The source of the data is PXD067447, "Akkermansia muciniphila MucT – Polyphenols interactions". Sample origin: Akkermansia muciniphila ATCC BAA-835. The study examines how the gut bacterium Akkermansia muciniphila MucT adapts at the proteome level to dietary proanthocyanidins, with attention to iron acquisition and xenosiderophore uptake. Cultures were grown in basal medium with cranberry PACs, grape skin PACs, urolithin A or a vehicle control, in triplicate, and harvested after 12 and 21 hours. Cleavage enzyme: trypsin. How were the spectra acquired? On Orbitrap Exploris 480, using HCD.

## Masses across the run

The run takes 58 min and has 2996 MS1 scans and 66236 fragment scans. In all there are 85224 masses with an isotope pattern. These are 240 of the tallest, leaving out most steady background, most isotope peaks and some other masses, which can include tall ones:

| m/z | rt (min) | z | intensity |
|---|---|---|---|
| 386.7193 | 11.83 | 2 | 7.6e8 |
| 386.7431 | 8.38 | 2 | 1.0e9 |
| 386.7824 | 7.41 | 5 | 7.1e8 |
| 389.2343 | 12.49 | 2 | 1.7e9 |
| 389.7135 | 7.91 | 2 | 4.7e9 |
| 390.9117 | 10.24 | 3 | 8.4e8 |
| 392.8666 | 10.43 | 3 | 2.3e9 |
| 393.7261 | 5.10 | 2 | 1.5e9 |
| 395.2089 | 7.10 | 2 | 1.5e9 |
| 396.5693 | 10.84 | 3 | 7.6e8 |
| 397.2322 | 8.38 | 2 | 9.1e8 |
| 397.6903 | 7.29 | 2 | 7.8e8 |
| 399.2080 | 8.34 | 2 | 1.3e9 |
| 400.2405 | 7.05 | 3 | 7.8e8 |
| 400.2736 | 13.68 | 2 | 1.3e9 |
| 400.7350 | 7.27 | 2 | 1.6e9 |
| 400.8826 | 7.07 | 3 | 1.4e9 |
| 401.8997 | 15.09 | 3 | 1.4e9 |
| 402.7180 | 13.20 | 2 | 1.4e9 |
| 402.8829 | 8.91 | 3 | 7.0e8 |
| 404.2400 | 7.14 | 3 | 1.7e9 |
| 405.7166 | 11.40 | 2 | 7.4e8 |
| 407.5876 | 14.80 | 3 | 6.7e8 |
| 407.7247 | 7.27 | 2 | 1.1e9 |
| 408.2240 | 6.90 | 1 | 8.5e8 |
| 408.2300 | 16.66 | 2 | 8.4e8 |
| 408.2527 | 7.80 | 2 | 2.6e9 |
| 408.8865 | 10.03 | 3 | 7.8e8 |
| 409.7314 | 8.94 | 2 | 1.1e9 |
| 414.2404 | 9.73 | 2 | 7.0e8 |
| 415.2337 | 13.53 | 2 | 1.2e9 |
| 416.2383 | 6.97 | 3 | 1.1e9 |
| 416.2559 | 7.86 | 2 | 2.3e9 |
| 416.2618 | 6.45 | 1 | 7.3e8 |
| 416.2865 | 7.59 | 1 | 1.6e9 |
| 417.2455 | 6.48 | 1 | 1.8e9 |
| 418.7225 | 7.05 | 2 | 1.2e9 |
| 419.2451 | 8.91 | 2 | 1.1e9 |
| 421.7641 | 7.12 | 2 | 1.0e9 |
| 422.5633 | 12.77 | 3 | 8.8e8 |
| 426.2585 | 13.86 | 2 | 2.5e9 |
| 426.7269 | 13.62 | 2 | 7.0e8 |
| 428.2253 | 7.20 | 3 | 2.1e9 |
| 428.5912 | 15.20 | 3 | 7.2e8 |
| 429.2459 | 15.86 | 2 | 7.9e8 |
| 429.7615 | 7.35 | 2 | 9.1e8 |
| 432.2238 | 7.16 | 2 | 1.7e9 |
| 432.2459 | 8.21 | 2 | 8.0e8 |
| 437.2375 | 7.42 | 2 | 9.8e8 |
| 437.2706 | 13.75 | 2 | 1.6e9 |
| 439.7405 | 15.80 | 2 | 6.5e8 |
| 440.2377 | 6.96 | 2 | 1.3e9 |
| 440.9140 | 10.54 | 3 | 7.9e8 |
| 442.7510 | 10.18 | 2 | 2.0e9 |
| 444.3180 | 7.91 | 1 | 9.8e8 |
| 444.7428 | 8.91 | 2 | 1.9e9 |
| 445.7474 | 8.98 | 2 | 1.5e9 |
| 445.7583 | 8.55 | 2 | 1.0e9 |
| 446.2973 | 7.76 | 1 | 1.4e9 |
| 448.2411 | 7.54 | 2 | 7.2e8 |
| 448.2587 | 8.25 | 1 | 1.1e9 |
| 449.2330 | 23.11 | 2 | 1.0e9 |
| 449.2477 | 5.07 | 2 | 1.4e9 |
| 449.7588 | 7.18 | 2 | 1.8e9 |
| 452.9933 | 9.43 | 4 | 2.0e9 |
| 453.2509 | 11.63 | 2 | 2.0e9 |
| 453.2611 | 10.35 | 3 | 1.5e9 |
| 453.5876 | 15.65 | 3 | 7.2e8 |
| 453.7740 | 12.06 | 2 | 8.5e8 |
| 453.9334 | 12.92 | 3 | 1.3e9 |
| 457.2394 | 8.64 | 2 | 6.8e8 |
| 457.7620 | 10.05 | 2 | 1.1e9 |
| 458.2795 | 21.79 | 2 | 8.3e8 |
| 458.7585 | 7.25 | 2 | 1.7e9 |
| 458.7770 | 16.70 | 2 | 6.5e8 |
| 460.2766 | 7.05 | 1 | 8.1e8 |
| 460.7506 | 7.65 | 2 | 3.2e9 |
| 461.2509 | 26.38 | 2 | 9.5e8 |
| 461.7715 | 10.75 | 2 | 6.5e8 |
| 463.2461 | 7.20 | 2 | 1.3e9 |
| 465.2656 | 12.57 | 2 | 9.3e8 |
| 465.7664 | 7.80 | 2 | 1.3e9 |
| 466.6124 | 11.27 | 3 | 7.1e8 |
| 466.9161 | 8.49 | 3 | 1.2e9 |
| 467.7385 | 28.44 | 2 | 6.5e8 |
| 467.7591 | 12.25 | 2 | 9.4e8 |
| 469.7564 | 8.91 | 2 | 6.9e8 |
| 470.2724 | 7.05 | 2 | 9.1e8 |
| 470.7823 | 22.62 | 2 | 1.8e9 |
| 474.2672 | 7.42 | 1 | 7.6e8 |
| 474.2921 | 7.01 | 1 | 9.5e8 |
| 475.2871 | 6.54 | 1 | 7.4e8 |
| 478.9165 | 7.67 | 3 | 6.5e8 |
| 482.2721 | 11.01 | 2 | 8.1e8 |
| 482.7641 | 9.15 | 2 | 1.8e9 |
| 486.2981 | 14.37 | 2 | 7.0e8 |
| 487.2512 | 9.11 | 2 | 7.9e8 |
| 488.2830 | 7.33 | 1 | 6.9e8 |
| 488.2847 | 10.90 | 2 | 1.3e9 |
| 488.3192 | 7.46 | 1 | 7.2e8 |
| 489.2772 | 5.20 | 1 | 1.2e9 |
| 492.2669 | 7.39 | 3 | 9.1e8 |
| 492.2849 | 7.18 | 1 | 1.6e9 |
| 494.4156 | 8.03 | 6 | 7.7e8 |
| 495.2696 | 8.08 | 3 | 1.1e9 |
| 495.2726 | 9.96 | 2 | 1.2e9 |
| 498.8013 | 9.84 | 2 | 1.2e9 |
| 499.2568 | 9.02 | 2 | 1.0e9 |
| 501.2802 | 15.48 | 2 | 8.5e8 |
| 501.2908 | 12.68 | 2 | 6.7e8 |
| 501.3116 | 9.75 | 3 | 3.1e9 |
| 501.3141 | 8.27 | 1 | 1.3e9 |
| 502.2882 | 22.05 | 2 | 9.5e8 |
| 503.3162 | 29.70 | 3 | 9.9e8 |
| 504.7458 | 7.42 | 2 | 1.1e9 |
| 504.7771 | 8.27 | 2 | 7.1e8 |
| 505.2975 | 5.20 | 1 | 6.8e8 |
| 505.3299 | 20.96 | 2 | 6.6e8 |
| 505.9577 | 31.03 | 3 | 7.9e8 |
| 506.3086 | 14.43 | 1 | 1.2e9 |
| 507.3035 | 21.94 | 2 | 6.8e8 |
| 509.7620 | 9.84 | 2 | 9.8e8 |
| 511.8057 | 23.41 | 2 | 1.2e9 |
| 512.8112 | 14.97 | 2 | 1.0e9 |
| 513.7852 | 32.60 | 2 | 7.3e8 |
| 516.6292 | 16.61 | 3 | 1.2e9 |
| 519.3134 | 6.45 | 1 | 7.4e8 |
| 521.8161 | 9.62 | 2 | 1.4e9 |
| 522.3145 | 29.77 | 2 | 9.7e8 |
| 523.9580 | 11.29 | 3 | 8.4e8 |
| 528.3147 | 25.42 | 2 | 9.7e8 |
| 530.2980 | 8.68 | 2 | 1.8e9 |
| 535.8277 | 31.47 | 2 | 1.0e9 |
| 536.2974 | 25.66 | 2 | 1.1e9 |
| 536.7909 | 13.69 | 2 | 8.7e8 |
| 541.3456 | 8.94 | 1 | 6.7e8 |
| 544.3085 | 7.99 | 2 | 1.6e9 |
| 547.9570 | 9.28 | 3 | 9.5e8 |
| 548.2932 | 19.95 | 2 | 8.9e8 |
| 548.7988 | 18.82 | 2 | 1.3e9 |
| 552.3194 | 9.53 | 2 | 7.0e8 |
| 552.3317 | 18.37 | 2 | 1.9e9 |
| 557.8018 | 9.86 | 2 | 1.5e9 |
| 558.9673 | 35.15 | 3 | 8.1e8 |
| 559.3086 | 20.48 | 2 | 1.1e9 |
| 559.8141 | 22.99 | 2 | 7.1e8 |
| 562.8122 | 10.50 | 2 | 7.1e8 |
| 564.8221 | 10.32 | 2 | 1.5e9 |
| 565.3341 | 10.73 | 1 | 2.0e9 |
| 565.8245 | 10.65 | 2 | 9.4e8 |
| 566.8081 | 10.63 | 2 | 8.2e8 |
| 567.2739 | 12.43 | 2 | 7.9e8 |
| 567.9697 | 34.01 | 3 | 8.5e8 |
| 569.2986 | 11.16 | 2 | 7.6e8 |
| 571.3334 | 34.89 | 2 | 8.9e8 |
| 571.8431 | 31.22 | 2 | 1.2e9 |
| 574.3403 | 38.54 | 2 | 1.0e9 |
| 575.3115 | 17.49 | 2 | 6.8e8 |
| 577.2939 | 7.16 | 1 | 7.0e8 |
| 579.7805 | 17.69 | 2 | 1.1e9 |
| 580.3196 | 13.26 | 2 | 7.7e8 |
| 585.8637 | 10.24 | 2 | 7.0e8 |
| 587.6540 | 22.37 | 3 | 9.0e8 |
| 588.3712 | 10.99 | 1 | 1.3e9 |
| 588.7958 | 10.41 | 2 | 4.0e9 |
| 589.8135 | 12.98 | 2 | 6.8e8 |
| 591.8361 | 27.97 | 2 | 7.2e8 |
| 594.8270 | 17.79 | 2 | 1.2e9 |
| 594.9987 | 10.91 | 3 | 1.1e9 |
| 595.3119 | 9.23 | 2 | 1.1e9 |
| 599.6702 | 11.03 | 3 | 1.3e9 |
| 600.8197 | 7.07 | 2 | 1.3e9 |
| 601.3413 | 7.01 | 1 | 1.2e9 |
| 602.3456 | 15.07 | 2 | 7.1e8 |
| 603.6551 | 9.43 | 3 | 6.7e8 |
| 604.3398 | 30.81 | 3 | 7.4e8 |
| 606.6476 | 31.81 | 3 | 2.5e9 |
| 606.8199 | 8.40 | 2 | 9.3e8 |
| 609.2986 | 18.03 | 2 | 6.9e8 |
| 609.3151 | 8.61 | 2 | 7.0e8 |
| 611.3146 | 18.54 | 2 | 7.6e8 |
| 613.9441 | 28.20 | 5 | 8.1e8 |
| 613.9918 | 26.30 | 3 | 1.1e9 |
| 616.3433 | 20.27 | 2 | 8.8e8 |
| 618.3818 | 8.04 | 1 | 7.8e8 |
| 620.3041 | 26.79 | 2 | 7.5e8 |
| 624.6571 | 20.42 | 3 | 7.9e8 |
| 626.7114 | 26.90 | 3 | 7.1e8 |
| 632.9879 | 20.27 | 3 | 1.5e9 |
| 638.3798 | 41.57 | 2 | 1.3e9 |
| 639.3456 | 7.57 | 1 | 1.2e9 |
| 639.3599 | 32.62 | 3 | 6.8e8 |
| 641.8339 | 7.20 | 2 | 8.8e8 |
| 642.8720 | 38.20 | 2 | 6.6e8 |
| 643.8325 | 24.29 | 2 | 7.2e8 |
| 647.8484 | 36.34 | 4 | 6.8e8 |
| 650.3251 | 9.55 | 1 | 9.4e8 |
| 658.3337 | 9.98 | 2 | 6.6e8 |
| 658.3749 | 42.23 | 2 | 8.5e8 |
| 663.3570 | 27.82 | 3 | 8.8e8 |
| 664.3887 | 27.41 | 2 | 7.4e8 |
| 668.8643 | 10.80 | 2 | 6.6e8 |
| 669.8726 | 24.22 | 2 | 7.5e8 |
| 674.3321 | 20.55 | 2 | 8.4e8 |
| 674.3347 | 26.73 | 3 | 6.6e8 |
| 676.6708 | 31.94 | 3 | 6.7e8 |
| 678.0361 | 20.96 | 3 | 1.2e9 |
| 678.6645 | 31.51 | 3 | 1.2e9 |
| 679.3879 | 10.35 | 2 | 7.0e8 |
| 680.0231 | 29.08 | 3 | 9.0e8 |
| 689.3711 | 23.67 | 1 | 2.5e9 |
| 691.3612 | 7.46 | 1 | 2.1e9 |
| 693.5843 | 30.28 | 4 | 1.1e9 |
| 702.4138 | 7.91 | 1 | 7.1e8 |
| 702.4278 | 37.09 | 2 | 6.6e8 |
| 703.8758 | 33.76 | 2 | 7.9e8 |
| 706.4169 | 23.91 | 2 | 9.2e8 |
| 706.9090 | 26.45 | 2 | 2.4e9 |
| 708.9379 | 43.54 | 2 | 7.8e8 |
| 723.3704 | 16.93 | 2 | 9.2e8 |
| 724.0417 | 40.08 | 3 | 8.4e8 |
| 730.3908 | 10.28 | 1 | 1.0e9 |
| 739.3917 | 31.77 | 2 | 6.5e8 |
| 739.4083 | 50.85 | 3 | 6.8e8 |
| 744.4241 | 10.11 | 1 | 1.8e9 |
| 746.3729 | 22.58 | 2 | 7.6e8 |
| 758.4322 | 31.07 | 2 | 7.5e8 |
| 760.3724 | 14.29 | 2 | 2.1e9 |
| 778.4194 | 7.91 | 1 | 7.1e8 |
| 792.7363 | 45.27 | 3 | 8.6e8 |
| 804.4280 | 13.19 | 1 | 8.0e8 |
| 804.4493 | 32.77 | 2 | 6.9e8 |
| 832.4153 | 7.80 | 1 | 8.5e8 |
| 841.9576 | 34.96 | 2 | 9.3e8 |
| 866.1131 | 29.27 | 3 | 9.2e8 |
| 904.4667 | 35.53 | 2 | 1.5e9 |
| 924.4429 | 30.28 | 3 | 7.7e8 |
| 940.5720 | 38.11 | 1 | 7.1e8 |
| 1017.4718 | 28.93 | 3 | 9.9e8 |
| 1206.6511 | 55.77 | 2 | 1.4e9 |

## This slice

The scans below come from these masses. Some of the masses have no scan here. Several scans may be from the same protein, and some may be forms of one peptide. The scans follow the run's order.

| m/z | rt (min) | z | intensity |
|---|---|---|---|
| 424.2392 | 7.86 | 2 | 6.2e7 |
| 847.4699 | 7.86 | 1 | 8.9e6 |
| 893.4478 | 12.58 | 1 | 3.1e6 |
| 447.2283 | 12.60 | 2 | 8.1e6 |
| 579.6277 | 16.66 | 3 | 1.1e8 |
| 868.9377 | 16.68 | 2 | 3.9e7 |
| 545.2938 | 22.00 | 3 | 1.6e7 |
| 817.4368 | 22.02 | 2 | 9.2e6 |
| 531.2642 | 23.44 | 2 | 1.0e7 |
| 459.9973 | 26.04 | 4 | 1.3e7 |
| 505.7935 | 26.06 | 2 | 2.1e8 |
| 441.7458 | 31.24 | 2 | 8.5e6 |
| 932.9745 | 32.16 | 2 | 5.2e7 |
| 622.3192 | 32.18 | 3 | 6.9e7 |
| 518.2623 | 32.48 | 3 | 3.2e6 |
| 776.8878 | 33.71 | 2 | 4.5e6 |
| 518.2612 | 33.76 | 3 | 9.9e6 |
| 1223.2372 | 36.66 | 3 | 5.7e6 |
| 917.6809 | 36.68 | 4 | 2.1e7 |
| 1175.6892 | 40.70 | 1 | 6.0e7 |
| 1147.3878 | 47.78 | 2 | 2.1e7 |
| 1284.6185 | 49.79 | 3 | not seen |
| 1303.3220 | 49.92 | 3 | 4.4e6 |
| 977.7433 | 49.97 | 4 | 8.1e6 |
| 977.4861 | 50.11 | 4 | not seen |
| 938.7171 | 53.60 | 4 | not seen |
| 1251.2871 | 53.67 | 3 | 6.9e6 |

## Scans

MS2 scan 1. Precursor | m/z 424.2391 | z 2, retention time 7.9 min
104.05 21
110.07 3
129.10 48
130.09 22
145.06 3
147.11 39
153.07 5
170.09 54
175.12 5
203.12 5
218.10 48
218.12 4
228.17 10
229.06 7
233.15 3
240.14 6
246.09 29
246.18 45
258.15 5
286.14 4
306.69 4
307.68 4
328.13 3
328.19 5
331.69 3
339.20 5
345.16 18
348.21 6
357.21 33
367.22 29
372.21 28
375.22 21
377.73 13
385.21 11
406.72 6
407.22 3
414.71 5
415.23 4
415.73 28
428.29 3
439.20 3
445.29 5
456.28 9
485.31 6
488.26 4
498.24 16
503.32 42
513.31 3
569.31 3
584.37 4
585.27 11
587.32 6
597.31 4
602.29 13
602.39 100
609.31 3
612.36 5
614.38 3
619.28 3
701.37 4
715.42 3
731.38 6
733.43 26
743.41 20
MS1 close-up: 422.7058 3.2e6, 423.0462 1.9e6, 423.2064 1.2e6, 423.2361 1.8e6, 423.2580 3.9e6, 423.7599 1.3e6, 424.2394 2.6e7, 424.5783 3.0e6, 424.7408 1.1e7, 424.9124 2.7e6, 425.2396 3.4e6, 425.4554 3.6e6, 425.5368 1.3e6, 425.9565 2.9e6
Sequence: NMVKEVK - confident
Ions assigned:
M immonium: 104.05
y1-H2O: 129.10
y1-NH3: 130.09
y1: 147.11
a2: 218.10
y2-H2O: 228.17
b2-NH3: 229.06
b2: 246.09
y2: 246.18
b3-NH3: 328.13
b3: 345.16
y3-H2O: 357.21
y6²⁺: 367.22
y3: 375.22
precursor-H2O²⁺: 415.23
precursor-NH3²⁺: 415.73
int(VKEV): 456.28
y4-H2O: 485.31
int(MVKE): 488.26
y4: 503.32
b5-NH3: 585.27
b5: 602.29
y5: 602.39
b6: 701.37
y6-H2O: 715.42
y6: 733.43

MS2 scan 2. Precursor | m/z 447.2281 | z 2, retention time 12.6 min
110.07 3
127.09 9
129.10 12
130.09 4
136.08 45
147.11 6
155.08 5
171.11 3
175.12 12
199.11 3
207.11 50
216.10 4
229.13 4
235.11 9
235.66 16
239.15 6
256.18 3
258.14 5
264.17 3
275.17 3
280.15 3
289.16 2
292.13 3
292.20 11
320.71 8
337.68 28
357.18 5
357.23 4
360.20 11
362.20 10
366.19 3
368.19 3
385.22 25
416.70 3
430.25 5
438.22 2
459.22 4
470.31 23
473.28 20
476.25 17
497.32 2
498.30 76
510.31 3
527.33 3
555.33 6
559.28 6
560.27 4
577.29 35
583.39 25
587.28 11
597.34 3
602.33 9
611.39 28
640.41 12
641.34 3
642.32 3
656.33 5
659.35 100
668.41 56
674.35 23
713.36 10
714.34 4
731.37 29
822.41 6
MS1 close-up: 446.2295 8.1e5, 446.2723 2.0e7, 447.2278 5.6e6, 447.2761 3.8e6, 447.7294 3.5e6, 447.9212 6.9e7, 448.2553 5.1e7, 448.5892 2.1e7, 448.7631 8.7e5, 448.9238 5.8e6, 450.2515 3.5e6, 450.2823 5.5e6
Sequence: AYGELANR - confident
Ions assigned:
Y immonium: 136.08
y1: 175.12
a2: 207.11
b2: 235.11
y2: 289.16
b3: 292.13
y3: 360.20
precursor-H2O²⁺: 438.22
y4: 473.28
b6-H2O: 587.28
y5: 602.33
y6-H2O: 641.34
y6-NH3: 642.32
y6: 659.35
y7: 822.41
Likely interfering peptide: VRELLGPTNSQK, 3+, precursor 447.92. Ions: y1 147.11, b2 256.18, y2 275.17, y3 362.20, b3 385.22, y4 476.25, b4 498.30, y5 577.29, b5 611.39, b6 668.41, y6 674.35, y7 731.37

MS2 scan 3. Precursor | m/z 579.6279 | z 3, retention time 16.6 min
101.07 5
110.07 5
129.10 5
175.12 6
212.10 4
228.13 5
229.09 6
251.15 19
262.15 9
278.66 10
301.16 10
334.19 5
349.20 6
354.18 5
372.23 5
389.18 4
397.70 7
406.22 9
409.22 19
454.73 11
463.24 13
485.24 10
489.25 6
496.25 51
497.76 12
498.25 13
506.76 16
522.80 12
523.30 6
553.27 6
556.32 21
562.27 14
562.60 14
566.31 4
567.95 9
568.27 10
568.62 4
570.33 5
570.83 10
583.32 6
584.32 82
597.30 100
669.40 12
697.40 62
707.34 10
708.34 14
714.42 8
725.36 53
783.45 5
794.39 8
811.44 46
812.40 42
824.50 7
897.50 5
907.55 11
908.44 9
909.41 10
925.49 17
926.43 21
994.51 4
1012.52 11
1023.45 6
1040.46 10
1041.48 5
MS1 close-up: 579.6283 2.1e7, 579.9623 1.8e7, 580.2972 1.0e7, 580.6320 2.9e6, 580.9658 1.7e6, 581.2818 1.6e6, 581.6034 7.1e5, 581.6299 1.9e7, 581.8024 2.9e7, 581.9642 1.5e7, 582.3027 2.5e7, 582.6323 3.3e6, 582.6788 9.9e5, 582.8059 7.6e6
Sequence: SGRPSVLNNSQTSFSR - confident
Ions assigned:
Q immonium: 101.07
y1: 175.12
int(LN): 228.13
int(NN): 229.09
y2: 262.15
b3: 301.16
b7²⁺: 349.20
y6-H2O²⁺: 354.18
y7-H2O²⁺: 397.70
b8²⁺: 406.22
y3: 409.22
b9-NH3²⁺: 454.73
b9²⁺: 463.24
b5: 485.24
y4: 496.25
b10-H2O²⁺: 497.76
b10-NH3²⁺: 498.25
b10²⁺: 506.76
a6: 556.32
b11-NH3²⁺: 562.27
b6-H2O: 566.31
y10-H2O²⁺: 568.27
b6: 584.32
y5: 597.30
a7: 669.40
b7: 697.40
y6-H2O: 707.34
y6-NH3: 708.34
y6: 725.36
a8: 783.45
y7-H2O: 794.39
b8: 811.44
y7: 812.40
y8-NH3: 909.41
b9: 925.49
y8: 926.43
b10-H2O: 994.51
b10: 1012.52
y9-NH3: 1023.45
y9: 1040.46

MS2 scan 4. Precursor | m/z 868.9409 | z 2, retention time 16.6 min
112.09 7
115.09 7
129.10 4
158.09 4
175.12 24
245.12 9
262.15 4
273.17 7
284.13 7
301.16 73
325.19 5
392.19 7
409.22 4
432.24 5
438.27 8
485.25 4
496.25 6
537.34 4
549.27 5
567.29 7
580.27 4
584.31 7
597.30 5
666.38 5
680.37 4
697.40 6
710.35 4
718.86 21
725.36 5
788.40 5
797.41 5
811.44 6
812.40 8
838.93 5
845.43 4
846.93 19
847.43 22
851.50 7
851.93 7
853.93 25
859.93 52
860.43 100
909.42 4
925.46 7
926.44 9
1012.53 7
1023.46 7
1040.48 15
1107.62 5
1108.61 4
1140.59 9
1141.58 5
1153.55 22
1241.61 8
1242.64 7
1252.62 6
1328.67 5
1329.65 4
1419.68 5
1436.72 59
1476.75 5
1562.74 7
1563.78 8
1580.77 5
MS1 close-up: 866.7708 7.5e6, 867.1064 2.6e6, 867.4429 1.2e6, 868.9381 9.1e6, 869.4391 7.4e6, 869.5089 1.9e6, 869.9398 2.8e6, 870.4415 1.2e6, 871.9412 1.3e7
The same neutral mass as scan 3, in a different charge state and at about the same time. The peaks in common include scan 3's y2, y3, y4, y5, y6, y7, y8 and y9.
Sequence: SGRPSVLNNSQTSFSR - confident
Ions assigned:
R-NH3 immonium: 112.09
y1-NH3: 158.09
y1: 175.12
y2-NH3: 245.12
y2: 262.15
a3: 273.17
b3-NH3: 284.13
b3: 301.16
y3-NH3: 392.19
y3: 409.22
b5: 485.25
y4: 496.25
b6-NH3: 567.29
y5-NH3: 580.27
b6: 584.31
y5: 597.30
b7-NH3: 680.37
b7: 697.40
y13-NH3²⁺: 710.35
y13²⁺: 718.86
y6: 725.36
y14-NH3²⁺: 788.40
b8: 811.44
y7: 812.40
precursor-H2O²⁺: 859.93
precursor-NH3²⁺: 860.43
y8-NH3: 909.42
y8: 926.44
b10: 1012.53
y9-NH3: 1023.46
y9: 1040.48
b11: 1140.59
y10: 1153.55
b12: 1241.61
y11: 1252.62
b13: 1328.67
y13-NH3: 1419.68
y13: 1436.72
b15: 1562.74

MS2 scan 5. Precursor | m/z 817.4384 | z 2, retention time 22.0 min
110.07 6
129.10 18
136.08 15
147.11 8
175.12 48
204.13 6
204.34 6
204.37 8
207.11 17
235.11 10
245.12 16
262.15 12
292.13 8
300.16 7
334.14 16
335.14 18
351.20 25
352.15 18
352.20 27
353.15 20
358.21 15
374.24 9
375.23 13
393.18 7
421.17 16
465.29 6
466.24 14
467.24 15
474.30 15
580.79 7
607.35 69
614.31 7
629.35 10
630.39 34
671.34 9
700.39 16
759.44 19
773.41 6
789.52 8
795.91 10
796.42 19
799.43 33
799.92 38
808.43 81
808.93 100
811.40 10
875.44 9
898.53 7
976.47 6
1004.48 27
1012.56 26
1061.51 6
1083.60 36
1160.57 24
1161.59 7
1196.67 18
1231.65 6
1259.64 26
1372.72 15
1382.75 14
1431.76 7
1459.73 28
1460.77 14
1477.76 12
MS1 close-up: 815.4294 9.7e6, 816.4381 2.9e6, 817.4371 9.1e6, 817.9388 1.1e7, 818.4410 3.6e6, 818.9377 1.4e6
Against scan 2, this peptide measures about 740.42 Da heavier. Shared peaks include that scan's b2, b3 and y1.
Sequence: AYGELANREGVVLSR - confident
Ions assigned:
Y immonium: 136.08
y1: 175.12
a2: 207.11
b2: 235.11
y2-NH3: 245.12
y2: 262.15
b3: 292.13
int(GEL): 300.16
y3-NH3: 358.21
y3: 375.23
a4: 393.18
b4: 421.17
y4: 474.30
b11²⁺: 580.79
y11²⁺: 607.35
y6: 630.39
y13²⁺: 700.39
y7: 759.44
y14-NH3²⁺: 773.41
precursor-H2O²⁺: 808.43
precursor-NH3²⁺: 808.93
b8: 875.44
b9: 1004.48
y9-NH3: 1012.56
b10: 1061.51
y10-NH3: 1083.60
b11: 1160.57
y11-NH3: 1196.67
b12: 1259.64
b13: 1372.72
y13-NH3: 1382.75

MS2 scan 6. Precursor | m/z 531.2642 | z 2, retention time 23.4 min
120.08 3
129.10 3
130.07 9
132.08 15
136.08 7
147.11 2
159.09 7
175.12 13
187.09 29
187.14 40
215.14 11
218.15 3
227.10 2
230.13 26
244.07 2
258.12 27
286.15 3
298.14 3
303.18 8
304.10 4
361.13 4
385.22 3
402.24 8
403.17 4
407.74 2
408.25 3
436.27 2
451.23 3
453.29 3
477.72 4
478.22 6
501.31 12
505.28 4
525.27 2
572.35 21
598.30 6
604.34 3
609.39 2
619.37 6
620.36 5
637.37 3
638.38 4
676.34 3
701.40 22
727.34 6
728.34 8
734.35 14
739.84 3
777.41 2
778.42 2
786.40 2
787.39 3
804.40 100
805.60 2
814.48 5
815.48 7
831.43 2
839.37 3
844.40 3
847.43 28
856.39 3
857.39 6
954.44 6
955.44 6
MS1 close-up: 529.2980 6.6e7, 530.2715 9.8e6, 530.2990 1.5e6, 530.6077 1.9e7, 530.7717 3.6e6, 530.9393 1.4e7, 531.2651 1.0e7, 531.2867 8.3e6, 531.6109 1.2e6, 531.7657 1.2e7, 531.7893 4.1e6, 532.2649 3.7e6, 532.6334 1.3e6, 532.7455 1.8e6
Sequence: AWCEAVVQR - confident
Ions assigned:
W immonium: 159.09
y1: 175.12
a2: 230.13
b2: 258.12
y2-NH3: 286.15
y2: 303.18
int(CEA): 304.10
b3: 361.13
y3-NH3: 385.22
int(CEAV): 403.17
y4: 501.31
y5: 572.35
y6: 701.40
y7-H2O: 786.40
y7: 804.40
Likely interfering peptide: KRPAPSPEEFFER, 3+, precursor 530.61. Ions: y3 451.23, b4 453.29, y4 598.30, b6 637.37, y5 727.34, y6 856.39

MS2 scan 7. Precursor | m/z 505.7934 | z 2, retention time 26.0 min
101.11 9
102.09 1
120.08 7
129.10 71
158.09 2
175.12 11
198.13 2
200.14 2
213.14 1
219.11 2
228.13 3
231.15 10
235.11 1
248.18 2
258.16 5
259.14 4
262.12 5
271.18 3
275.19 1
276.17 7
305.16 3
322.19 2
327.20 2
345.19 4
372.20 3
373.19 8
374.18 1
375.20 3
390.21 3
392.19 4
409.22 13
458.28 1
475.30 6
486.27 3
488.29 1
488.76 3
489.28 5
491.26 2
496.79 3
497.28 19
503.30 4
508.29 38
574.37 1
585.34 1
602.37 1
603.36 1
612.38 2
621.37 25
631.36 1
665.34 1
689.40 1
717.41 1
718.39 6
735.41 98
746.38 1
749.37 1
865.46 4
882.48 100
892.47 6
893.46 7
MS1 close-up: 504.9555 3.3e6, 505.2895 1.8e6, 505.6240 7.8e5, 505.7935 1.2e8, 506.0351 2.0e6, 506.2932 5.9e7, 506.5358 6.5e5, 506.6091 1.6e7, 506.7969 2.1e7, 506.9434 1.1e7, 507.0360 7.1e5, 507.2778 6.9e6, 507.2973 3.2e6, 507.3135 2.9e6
Sequence: KFNIVSFR - confident
Ions assigned:
a1: 101.11
F immonium: 120.08
y1-NH3: 158.09
y1: 175.12
int(NI-CO): 200.14
int(NI): 228.13
int(SF): 235.11
a2: 248.18
b2-H2O: 258.16
b2-NH3: 259.14
int(FN): 262.12
b2: 276.17
y2-NH3: 305.16
y2: 322.19
int(NIV): 327.20
b3-H2O: 372.20
b3-NH3: 373.19
int(FNI): 375.20
b3: 390.21
y3-NH3: 392.19
y3: 409.22
a4: 475.30
b4-NH3: 486.27
y4-NH3: 491.26
precursor-H2O²⁺: 496.79
precursor-NH3²⁺: 497.28
b4: 503.30
y4: 508.29
a5: 574.37
b5-NH3: 585.34
b5: 602.37
y5-H2O: 603.36
y5: 621.37
b6: 689.40
y6-H2O: 717.41
y6-NH3: 718.39
y6: 735.41
y7-NH3: 865.46
y7: 882.48

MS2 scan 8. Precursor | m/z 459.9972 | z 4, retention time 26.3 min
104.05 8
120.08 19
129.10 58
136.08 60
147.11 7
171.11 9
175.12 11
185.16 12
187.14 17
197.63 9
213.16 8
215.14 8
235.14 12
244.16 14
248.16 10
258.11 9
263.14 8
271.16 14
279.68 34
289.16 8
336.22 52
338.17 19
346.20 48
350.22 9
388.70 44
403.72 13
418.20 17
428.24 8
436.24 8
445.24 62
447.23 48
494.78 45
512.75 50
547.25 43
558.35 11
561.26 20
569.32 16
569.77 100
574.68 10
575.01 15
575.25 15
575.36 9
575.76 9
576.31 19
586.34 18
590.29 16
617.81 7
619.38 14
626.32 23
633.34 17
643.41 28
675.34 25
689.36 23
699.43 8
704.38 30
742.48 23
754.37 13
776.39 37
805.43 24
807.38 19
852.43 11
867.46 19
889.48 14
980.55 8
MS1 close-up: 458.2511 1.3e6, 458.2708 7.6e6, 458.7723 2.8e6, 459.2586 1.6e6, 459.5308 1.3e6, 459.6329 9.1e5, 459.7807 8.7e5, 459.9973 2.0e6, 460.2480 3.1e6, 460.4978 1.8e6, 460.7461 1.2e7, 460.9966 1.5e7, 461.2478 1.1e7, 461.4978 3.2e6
Sequence: KRGPFLNMSDFVNRR - confident
Ions assigned:
M immonium: 104.05
F immonium: 120.08
y1: 175.12
y5²⁺: 346.20
b6²⁺: 350.22
y6²⁺: 403.72
y3-NH3: 428.24
y7²⁺: 447.23
y8²⁺: 512.75
a5: 558.35
y9-NH3²⁺: 561.26
b5-NH3: 569.32
y9²⁺: 569.77
b5: 586.34
y10-NH3²⁺: 617.81
y10²⁺: 626.32
b6: 699.43
Likely interfering peptide: NFKAEVYVLTKEEGGR, 4+, precursor 460.75. Ions: y3 289.16, y4 418.20, y5 547.25, b5 590.29, y6 675.34, b6 689.36, y7 776.39, b7 852.43, y8 889.48

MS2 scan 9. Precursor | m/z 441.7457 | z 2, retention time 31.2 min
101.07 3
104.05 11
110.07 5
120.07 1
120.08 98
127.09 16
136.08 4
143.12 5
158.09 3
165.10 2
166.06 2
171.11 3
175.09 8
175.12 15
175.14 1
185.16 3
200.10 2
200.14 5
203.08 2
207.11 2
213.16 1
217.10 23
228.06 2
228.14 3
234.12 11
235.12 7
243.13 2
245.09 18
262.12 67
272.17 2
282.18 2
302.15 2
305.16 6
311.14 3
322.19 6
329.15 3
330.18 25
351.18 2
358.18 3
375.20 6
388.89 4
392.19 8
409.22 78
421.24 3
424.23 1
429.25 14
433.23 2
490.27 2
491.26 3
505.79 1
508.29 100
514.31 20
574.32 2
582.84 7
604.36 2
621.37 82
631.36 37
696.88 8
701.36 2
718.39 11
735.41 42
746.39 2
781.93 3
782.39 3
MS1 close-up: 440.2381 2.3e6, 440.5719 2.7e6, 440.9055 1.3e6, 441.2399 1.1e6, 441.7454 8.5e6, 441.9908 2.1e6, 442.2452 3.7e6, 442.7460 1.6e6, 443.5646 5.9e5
Relative to scan 7, the neutral mass is about 128.10 Da lighter. Shared peaks include that scan's y1, y2, y3, y4, y5 and y6. Shifted by that mass: scan 7's b3 to 262.12 (b2 here), b4 to 375.20 (b3 here).
Sequence: FNIVSFR - confident
Ions assigned:
F immonium: 120.08
y1-NH3: 158.09
y1: 175.12
int(IV-CO): 185.16
int(NI-CO): 200.14
int(IV): 213.16
int(NI): 228.14
a2: 234.12
b2-NH3: 245.09
b2: 262.12
y2-NH3: 305.16
y2: 322.19
b3-NH3: 358.18
b3: 375.20
y3-NH3: 392.19
y3: 409.22
precursor-NH3²⁺: 433.23
y4-H2O: 490.27
y4-NH3: 491.26
y4: 508.29
y5: 621.37
y6-NH3: 718.39
y6: 735.41

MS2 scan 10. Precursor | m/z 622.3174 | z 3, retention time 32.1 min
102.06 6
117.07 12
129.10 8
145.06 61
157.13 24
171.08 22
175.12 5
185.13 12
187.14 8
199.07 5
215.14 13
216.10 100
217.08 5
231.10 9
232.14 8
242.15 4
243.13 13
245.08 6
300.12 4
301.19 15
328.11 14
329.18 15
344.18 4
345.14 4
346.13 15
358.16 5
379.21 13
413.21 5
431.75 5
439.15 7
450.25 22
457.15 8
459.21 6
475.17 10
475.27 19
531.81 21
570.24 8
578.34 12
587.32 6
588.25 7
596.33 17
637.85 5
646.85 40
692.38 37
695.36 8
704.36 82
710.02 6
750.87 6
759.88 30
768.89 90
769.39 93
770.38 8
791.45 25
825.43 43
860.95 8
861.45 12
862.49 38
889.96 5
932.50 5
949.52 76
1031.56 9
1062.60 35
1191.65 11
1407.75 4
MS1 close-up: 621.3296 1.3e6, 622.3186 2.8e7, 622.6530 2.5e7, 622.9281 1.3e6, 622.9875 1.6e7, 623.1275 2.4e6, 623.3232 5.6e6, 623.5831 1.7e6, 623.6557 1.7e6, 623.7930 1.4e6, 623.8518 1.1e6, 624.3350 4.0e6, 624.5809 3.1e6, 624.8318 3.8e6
Sequence: SGALEDTELSAVNKAFGR - confident
Ions assigned:
E immonium: 102.06
a2: 117.07
b2: 145.06
int(AL-CO): 157.13
y1: 175.12
int(AL): 185.13
int(DT-H2O): 199.07
int(LE-CO): 215.14
b3: 216.10
int(DT): 217.08
int(TE): 231.10
y2: 232.14
int(GAL): 242.15
int(LE): 243.13
int(ED): 245.08
a4: 301.19
int(EDT-H2O): 328.11
b4: 329.18
int(TEL): 344.18
int(EDT): 346.13
int(LED): 358.16
y3: 379.21
y8²⁺: 431.75
y4: 450.25
int(LEDT): 459.21
int(EDTE): 475.17
y9²⁺: 475.27
y10²⁺: 531.81
y5: 578.34
y11-H2O²⁺: 587.32
y11²⁺: 596.33
y12-H2O²⁺: 637.85
y12²⁺: 646.85
y6: 692.38
y13-H2O²⁺: 695.36
y13²⁺: 704.36
y14-H2O²⁺: 759.88
y14²⁺: 768.89
y14²⁺ iso1: 769.39
y7: 791.45
y15²⁺: 825.43
y16²⁺: 860.95
y16²⁺ iso1: 861.45
y8: 862.49
y9-NH3: 932.50
y9: 949.52
y10: 1062.60
y11: 1191.65

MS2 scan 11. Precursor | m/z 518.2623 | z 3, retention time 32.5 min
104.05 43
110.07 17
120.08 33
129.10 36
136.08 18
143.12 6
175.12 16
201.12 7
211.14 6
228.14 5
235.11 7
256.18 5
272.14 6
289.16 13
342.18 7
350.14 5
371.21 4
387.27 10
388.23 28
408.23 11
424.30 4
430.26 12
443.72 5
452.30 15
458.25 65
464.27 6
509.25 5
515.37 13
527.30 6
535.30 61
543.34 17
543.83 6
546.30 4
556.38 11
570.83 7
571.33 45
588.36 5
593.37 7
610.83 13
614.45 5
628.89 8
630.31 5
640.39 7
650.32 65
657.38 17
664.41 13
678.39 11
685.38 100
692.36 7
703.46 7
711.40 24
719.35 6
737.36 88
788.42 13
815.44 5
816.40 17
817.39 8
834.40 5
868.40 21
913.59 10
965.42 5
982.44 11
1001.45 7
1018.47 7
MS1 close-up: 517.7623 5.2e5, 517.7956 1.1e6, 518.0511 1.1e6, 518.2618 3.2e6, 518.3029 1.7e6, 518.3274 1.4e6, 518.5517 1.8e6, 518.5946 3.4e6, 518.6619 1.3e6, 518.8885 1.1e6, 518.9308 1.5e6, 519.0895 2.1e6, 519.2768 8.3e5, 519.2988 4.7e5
Sequence: RGPFLNMSDFVNR - confident
Ions assigned:
M immonium: 104.05
F immonium: 120.08
y1: 175.12
int(LN): 228.14
y2-NH3: 272.14
y2: 289.16
int(SDF): 350.14
y3-NH3: 371.21
y3: 388.23
a4: 430.26
b8-NH3²⁺: 443.72
b4: 458.25
y4: 535.30
a5: 543.34
b5: 571.33
y5: 650.32
a6: 657.38
b6: 685.38
y6-H2O: 719.35
y6: 737.36
y7: 868.40
y8-NH3: 965.42
y8: 982.44
b9-NH3: 1001.45
b9: 1018.47

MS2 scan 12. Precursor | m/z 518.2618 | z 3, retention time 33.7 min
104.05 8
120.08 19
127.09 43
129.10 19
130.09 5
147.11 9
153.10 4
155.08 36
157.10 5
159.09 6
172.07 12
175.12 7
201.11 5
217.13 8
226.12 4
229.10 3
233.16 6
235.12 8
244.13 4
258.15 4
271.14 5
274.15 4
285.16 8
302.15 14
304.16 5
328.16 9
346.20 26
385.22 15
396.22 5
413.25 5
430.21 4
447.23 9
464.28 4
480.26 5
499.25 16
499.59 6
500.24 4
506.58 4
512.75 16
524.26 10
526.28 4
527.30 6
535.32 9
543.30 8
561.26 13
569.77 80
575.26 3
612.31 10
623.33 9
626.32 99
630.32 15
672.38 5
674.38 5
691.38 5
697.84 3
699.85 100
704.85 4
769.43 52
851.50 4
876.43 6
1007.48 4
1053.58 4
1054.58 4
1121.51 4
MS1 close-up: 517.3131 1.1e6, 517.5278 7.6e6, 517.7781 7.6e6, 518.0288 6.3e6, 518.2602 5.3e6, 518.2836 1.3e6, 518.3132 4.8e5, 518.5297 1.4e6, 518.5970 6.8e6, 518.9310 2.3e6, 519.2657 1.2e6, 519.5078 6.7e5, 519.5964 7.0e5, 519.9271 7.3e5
Relative to scan 8, the neutral mass is about 284.20 Da lighter. The peaks in common include that scan's y1, y5²⁺, y7²⁺, y8²⁺, y9²⁺ and y10²⁺. Moved by the same mass: scan 8's b5 to 302.15 (b3 here).
Sequence: GPFLNMSDFVNRR - confident
Ions assigned:
M immonium: 104.05
F immonium: 120.08
a2: 127.09
b2: 155.08
y1: 175.12
a3: 274.15
b3: 302.15
y5²⁺: 346.20
y7²⁺: 447.23
y8²⁺: 512.75
y4-NH3: 527.30
y9-NH3²⁺: 561.26
y9²⁺: 569.77
y10²⁺: 626.32
y5-NH3: 674.38
y11²⁺: 699.85
y7-NH3: 876.43
y8-NH3: 1007.48
y9-NH3: 1121.51
Likely interfering peptide: DKWLSPMGVNGIPHAFAVK, 4+, precursor 517.53. Ions: y1 147.11, b2 244.13, b3 430.21, y4 464.28, y5 535.32, b5 630.32, y6 672.38, y7 769.43, y10 1053.58

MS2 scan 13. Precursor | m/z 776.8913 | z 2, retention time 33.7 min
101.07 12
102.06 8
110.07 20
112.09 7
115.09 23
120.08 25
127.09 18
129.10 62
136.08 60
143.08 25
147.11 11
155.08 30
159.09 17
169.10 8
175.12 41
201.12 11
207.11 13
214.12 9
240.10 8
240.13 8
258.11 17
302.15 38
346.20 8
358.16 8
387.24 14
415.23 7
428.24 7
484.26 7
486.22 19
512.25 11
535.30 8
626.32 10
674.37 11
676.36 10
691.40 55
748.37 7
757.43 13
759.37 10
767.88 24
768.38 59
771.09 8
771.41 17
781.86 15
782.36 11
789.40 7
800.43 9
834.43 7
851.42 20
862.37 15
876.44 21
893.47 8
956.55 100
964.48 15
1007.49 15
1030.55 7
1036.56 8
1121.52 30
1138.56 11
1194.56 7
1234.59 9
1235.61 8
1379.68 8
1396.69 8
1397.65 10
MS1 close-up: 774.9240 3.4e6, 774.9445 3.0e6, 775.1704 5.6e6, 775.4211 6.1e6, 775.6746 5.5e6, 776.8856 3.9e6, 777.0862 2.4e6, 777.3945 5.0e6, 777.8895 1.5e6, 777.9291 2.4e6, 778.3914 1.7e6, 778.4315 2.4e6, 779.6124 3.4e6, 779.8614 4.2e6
Same neutral mass as scan 12, in a different charge state and at about the same time. Shared peaks include scan 12's b2, b3, y1 and y10²⁺.
Sequence: GPFLNMSDFVNRR - confident
Ions assigned:
R-NH3 immonium: 112.09
F immonium: 120.08
a2: 127.09
b2: 155.08
y1: 175.12
int(VN): 214.12
b3: 302.15
a4: 387.24
b4: 415.23
y3-NH3: 428.24
b5-NH3: 512.25
y10²⁺: 626.32
y5-NH3: 674.37
y5: 691.40
y12²⁺: 748.37
precursor-H2O²⁺: 767.88
precursor-NH3²⁺: 768.38
y6-NH3: 789.40
b8: 862.37
y7-NH3: 876.44
y7: 893.47
y9-NH3: 1121.52
y10-NH3: 1234.59

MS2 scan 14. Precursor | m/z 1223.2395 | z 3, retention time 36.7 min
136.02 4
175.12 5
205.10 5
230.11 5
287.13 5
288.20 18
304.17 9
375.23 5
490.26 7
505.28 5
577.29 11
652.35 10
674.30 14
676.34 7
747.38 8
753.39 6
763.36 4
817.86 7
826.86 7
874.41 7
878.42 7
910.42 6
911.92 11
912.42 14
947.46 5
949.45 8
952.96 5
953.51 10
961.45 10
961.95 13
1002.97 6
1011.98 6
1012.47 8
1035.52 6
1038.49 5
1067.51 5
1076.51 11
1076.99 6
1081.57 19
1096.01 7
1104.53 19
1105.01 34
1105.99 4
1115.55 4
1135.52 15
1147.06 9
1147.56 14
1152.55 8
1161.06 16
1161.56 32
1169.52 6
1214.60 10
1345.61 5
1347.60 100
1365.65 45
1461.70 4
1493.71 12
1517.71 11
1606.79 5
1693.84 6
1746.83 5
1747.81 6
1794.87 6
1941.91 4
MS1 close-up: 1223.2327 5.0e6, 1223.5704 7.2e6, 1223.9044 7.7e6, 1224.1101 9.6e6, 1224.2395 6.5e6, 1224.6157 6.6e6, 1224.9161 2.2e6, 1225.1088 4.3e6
Sequence: FGVASSDKSHVDDYGSIGVTQGIPDGEAMAWSDLR - confident
Ions assigned:
y1: 175.12
b2: 205.10
int(TQ): 230.11
int(TQG): 287.13
y2: 288.20
b3: 304.17
y4: 490.26
y12²⁺: 674.30
y5: 676.34
y6: 747.38
b16-H2O²⁺: 817.86
b16²⁺: 826.86
b17-H2O²⁺: 874.41
y7: 878.42
b18²⁺: 911.92
b18²⁺ iso1: 912.42
y8: 949.45
b19²⁺: 961.45
b19²⁺ iso1: 961.95
b20-H2O²⁺: 1002.97
b20²⁺: 1011.98
b20²⁺ iso1: 1012.47
b22-NH3²⁺: 1096.01
b22²⁺: 1104.53
b11: 1115.55
y10: 1135.52
b23-NH3²⁺: 1152.55
b23²⁺: 1161.06
b23²⁺ iso1: 1161.56
b13: 1345.61
y12: 1347.60
y28-H2O²⁺: 1493.71
y14: 1517.71
y16: 1746.83
b17-H2O: 1747.81
Likely interfering peptide: FTQKFTSLQPVMQFADSDSLR, 2+, precursor 1223.61. Ions: y3 375.23, b4 505.28, y5 577.29, b5 652.35, b6 753.39, y7 763.36, y8 910.42, b8 953.51, y9 1038.49, b9 1081.57, y10 1169.52, y12 1365.65, y14 1606.79, y16 1794.87

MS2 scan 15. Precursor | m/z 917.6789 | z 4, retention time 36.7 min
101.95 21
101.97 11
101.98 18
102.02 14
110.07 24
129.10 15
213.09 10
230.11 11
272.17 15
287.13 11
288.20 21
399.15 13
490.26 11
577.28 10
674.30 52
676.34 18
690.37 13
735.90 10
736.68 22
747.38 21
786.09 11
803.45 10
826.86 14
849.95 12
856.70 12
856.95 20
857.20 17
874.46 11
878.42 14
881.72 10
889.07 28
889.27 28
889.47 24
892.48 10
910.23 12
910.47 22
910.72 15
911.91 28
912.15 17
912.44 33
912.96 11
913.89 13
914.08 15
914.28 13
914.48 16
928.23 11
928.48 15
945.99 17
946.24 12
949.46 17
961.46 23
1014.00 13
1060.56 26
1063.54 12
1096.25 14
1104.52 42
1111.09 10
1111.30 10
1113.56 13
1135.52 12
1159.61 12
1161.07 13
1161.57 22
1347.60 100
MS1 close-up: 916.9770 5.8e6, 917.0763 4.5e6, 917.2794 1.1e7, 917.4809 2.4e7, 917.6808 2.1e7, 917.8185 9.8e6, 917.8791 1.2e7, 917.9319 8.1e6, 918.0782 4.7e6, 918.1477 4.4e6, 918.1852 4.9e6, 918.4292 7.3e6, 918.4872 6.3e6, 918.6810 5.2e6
Same neutral mass as scan 14, at another charge and at about the same time. The peaks in common include scan 14's y4, y5, y6, y7, y8, y10, y12 and y12²⁺.
Sequence: FGVASSDKSHVDDYGSIGVTQGIPDGEAMAWSDLR - fairly confident
Ions assigned:
H immonium: 110.07
int(TQG): 287.13
y2: 288.20
int(PDGE): 399.15
y4: 490.26
y12²⁺: 674.30
y5: 676.34
b22³⁺: 736.68
y6: 747.38
b16²⁺: 826.86
y7: 878.42
b18²⁺: 911.91
y8: 949.46
b19²⁺: 961.46
b22²⁺: 1104.52
y10: 1135.52
b23²⁺: 1161.07
b23²⁺ iso1: 1161.57
y12: 1347.60

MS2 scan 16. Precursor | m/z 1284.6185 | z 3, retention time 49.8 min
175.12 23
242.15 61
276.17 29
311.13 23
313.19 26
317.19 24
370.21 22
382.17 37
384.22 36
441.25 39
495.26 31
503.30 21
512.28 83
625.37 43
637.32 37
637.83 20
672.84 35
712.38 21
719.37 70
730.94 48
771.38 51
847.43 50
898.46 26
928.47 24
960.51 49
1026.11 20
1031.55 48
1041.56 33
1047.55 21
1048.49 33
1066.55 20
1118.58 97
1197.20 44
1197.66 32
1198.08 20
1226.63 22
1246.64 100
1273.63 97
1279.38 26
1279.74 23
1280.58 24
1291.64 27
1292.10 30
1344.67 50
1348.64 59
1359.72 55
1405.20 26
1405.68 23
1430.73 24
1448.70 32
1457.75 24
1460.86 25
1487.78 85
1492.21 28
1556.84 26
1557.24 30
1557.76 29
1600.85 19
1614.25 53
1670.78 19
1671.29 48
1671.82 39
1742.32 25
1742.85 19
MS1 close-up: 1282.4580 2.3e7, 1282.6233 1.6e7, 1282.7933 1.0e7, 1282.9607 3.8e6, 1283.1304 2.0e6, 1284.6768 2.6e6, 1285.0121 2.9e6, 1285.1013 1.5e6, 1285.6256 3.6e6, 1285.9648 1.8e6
Sequence: GALQAAIDESSINSTFDELSDMVIAPKGGYPNQDAAR - confident
Ions assigned:
y1: 175.12
b3: 242.15
int(ALQ): 313.19
y3: 317.19
b4: 370.21
int(ALQA): 384.22
b5: 441.25
b6-NH3: 495.26
b6: 512.28
b7: 625.37
y12²⁺: 637.32
y13²⁺: 672.84
y7: 771.38
y10: 1048.49
y12: 1273.63
y24²⁺: 1291.64
y13: 1344.67
y25²⁺: 1348.64
y26²⁺: 1405.20
y27²⁺: 1448.70
y14: 1457.75
y28²⁺: 1492.21
y15: 1556.84
y30²⁺: 1614.25
y31²⁺: 1670.78

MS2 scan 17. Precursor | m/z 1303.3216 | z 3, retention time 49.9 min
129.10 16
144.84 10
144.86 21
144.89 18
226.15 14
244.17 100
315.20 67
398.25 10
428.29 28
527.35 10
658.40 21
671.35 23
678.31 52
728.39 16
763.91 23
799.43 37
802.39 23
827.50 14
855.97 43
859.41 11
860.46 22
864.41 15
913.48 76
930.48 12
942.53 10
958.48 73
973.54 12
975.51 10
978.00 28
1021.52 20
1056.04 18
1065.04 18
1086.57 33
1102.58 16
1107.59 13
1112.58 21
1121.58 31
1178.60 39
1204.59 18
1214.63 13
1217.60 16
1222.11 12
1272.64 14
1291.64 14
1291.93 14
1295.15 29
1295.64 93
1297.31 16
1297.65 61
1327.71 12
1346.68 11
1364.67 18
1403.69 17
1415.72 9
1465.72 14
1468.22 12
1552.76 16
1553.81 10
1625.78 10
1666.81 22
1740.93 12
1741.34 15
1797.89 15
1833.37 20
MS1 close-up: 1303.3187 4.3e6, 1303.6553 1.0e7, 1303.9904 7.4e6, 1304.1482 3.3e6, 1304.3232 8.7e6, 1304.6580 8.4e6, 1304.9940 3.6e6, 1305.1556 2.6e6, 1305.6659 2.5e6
Sequence: RLQSGEMGVKGALQAAIDESSINSTFDELSDMVIAPK - confident
Ions assigned:
y1-H2O: 129.10
y2-H2O: 226.15
y2: 244.17
y3: 315.20
b3: 398.25
y4: 428.29
y5: 527.35
y6: 658.40
b6: 671.35
b14²⁺: 728.39
b15²⁺: 763.91
b16²⁺: 799.43
b7: 802.39
b17²⁺: 855.97
b8: 859.41
y8: 860.46
b18²⁺: 913.48
b9: 958.48
y9: 973.54
b19²⁺: 978.00
b20²⁺: 1021.52
b21-H2O²⁺: 1056.04
b21²⁺: 1065.04
b10: 1086.57
y10: 1102.58
b22-H2O²⁺: 1112.58
b22²⁺: 1121.58
b23²⁺: 1178.60
b12: 1214.63
b24²⁺: 1222.11
b25²⁺: 1272.64
precursor-H2O³⁺: 1297.31
precursor-NH3³⁺: 1297.65
b13: 1327.71
y12: 1364.67
b27²⁺: 1403.69
y13: 1465.72
b28²⁺: 1468.22
y14: 1552.76
b31²⁺: 1625.78
y15: 1666.81

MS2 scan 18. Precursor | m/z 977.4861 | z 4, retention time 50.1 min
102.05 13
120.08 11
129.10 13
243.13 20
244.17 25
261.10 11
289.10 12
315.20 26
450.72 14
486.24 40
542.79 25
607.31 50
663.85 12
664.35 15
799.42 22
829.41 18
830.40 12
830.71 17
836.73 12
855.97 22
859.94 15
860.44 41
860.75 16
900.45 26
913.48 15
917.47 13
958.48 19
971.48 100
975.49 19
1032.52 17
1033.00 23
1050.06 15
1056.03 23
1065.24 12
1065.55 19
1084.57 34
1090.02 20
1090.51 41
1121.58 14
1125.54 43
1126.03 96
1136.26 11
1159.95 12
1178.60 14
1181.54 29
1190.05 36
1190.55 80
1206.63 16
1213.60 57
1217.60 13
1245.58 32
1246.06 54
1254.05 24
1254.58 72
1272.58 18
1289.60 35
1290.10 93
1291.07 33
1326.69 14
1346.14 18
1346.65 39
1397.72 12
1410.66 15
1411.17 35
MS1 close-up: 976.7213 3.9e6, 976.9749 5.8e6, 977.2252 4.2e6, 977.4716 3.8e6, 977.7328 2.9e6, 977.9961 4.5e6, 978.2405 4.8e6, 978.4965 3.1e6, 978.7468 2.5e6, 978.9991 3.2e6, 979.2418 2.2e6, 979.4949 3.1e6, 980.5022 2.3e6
Sequence: RLQSGEMGVKGALQAAIDESSIN(-nh3)STFDELSDM(ox)VIAPK - doubtful
Ions assigned:
E immonium: 102.05
F immonium: 120.08
y1-H2O: 129.10
y2: 244.17
y3: 315.20
b13²⁺: 664.35
b16²⁺: 799.42
b17²⁺: 855.97
b18²⁺: 913.48
b9: 958.48
b21-H2O²⁺: 1056.03
b22²⁺: 1121.58
b24²⁺: 1213.60
y27²⁺: 1411.17

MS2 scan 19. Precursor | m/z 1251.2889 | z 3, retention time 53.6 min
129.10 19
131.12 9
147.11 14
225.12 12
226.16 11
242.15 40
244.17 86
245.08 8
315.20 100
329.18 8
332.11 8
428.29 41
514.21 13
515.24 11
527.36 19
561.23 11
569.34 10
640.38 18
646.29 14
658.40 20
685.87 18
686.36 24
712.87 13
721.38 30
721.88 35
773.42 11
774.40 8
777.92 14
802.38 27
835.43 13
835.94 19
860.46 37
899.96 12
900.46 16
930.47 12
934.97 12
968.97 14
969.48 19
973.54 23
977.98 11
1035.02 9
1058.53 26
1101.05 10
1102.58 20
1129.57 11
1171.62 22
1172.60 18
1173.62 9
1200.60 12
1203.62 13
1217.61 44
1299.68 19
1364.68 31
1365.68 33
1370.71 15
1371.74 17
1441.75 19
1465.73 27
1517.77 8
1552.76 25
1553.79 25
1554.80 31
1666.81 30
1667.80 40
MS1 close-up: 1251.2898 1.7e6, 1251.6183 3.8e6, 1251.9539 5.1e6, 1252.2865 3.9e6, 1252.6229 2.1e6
Compared with scan 17, this peptide measures about 156.10 Da lighter. Recurring here: scan 17's y6, y8, y9, y10, y12, y13, y14 and y15. Shifted by that mass: that scan's b3 to 242.15 (b2 here), b7 to 646.29 (b6 here), b9 to 802.38 (b8 here), b10 to 930.47 (b9 here), b12 to 1058.53 (b11 here).
Sequence: LQSGEMGVKGALQAAIDESSINSTFDELSDMVIAPK - confident
Ions assigned:
y1-H2O: 129.10
y1: 147.11
b2-NH3: 225.12
y2-H2O: 226.16
b2: 242.15
y2: 244.17
int(DE): 245.08
y3: 315.20
b3: 329.18
int(DES): 332.11
y4: 428.29
y5: 527.36
b6: 646.29
y6: 658.40
b14²⁺: 685.87
b14²⁺ iso1: 686.36
b15-NH3²⁺: 712.87
b15²⁺: 721.38
b15²⁺ iso1: 721.88
y7: 773.42
b16²⁺: 777.92
b8: 802.38
b17²⁺: 835.43
b17²⁺ iso1: 835.94
y8: 860.46
b18²⁺: 899.96
b18²⁺ iso1: 900.46
b9: 930.47
y18-NH3²⁺: 968.97
b10-H2O: 969.48
y9: 973.54
b20-H2O²⁺: 977.98
b21-NH3²⁺: 1035.02
b11: 1058.53
y10: 1102.58
b12: 1171.62
y11: 1217.61
b13: 1299.68
y12: 1364.68
y12 iso1: 1365.68
b14: 1370.71
b15: 1441.75
y13: 1465.73
y14: 1552.76
y30²⁺: 1553.79
y15: 1666.81

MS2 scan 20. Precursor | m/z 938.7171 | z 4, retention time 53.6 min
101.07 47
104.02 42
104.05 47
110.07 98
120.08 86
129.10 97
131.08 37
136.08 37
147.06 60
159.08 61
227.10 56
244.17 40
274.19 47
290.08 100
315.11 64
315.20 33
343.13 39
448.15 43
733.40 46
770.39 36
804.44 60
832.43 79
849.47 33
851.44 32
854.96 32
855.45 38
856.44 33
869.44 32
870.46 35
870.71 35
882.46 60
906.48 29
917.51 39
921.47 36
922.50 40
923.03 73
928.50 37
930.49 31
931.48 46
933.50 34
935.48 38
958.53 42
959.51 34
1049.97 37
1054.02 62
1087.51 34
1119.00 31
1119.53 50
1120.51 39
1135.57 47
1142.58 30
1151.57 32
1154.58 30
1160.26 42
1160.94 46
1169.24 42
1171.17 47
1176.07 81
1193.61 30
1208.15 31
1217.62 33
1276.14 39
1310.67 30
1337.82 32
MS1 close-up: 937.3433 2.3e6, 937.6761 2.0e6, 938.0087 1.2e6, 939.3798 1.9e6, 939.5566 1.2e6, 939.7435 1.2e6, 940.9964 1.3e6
The same neutral mass as scan 19, in a different charge state and at about the same time. The peaks in common include scan 19's b9, y2, y3 and y11.
Sequence: LQSGEMGVKGALQAAIDESSINSTFDELSDMVIAPK - tentative
Ions assigned:
Q immonium: 101.07
M immonium: 104.05
F immonium: 120.08
y1-H2O: 129.10
y2: 244.17
y3: 315.20
b9: 930.49
b23-NH3²⁺: 1135.57
b12-NH3: 1154.58
y11: 1217.62

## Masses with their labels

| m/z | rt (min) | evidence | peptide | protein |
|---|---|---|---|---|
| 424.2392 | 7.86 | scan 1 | NMVKEVK | Verru_Chthon cassette protein A (B2ULX2) |
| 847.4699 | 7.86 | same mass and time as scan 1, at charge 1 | NMVKEVK | Verru_Chthon cassette protein A (B2ULX2) |
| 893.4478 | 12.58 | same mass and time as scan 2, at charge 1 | AYGELANR | Verru_Chthon cassette protein A (B2ULX2) |
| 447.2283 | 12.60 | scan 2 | AYGELANR | Verru_Chthon cassette protein A (B2ULX2) |
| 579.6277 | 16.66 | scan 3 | SGRPSVLNNSQTSFSR | Verru_Chthon cassette protein A (B2ULX2) |
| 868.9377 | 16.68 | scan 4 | SGRPSVLNNSQTSFSR | Verru_Chthon cassette protein A (B2ULX2) |
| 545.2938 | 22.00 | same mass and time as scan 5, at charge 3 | AYGELANREGVVLSR | Verru_Chthon cassette protein A (B2ULX2) |
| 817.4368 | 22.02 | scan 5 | AYGELANREGVVLSR | Verru_Chthon cassette protein A (B2ULX2) |
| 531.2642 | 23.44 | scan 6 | AWCEAVVQR | Verru_Chthon cassette protein A (B2ULX2) |
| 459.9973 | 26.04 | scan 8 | KRGPFLNMSDFVNRR | Verru_Chthon cassette protein A (B2ULX2) |
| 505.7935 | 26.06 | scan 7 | KFNIVSFR | Verru_Chthon cassette protein A (B2ULX2) |
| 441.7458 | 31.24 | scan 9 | FNIVSFR | Verru_Chthon cassette protein A (B2ULX2) |
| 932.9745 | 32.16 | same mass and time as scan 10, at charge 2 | SGALEDTELSAVNKAFGR | Verru_Chthon cassette protein A (B2ULX2) |
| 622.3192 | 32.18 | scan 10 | SGALEDTELSAVNKAFGR | Verru_Chthon cassette protein A (B2ULX2) |
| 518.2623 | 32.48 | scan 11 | RGPFLNMSDFVNR | Verru_Chthon cassette protein A (B2ULX2) |
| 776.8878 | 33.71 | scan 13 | GPFLNMSDFVNRR | Verru_Chthon cassette protein A (B2ULX2) |
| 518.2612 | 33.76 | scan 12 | GPFLNMSDFVNRR | Verru_Chthon cassette protein A (B2ULX2) |
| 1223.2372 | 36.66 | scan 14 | FGVASSDKSHVDDYGSIGVTQGIPDGEAMAWSDLR | Verru_Chthon cassette protein A (B2ULX2) |
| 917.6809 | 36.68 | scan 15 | FGVASSDKSHVDDYGSIGVTQGIPDGEAMAWSDLR | Verru_Chthon cassette protein A (B2ULX2) |
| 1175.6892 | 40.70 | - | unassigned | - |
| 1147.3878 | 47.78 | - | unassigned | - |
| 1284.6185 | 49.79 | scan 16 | GALQAAIDESSINSTFDELSDMVIAPKGGYPNQDAAR | Verru_Chthon cassette protein A (B2ULX2) |
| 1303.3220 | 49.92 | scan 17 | RLQSGEMGVKGALQAAIDESSINSTFDELSDMVIAPK | Verru_Chthon cassette protein A (B2ULX2) |
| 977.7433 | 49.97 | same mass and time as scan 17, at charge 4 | RLQSGEMGVKGALQAAIDESSINSTFDELSDMVIAPK | Verru_Chthon cassette protein A (B2ULX2) |
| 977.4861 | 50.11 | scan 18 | RLQSGEMGVKGALQAAIDESSIN(-nh3)STFDELSDM(ox)VIAPK (only a guess) | Verru_Chthon cassette protein A (B2ULX2), if the peptide is right |
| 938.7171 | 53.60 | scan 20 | LQSGEMGVKGALQAAIDESSINSTFDELSDMVIAPK (uncertain) | Verru_Chthon cassette protein A (B2ULX2), if the peptide is right |
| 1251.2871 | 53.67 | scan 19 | LQSGEMGVKGALQAAIDESSINSTFDELSDMVIAPK | Verru_Chthon cassette protein A (B2ULX2) |

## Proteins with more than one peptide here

- Scans 1, 2, 3, 4, 5, 6, 7, 8, 9, 10, 11, 12, 13, 14, 15, 16, 17 and 19: 15 peptides of Verru_Chthon cassette protein A (Amuc_0172, B2ULX2). These scans cover residues 1057-1107, 1120-1187, 1222-1245 and 1267-1292 of its 1299 residues. Scans 18 and 20 may belong here too.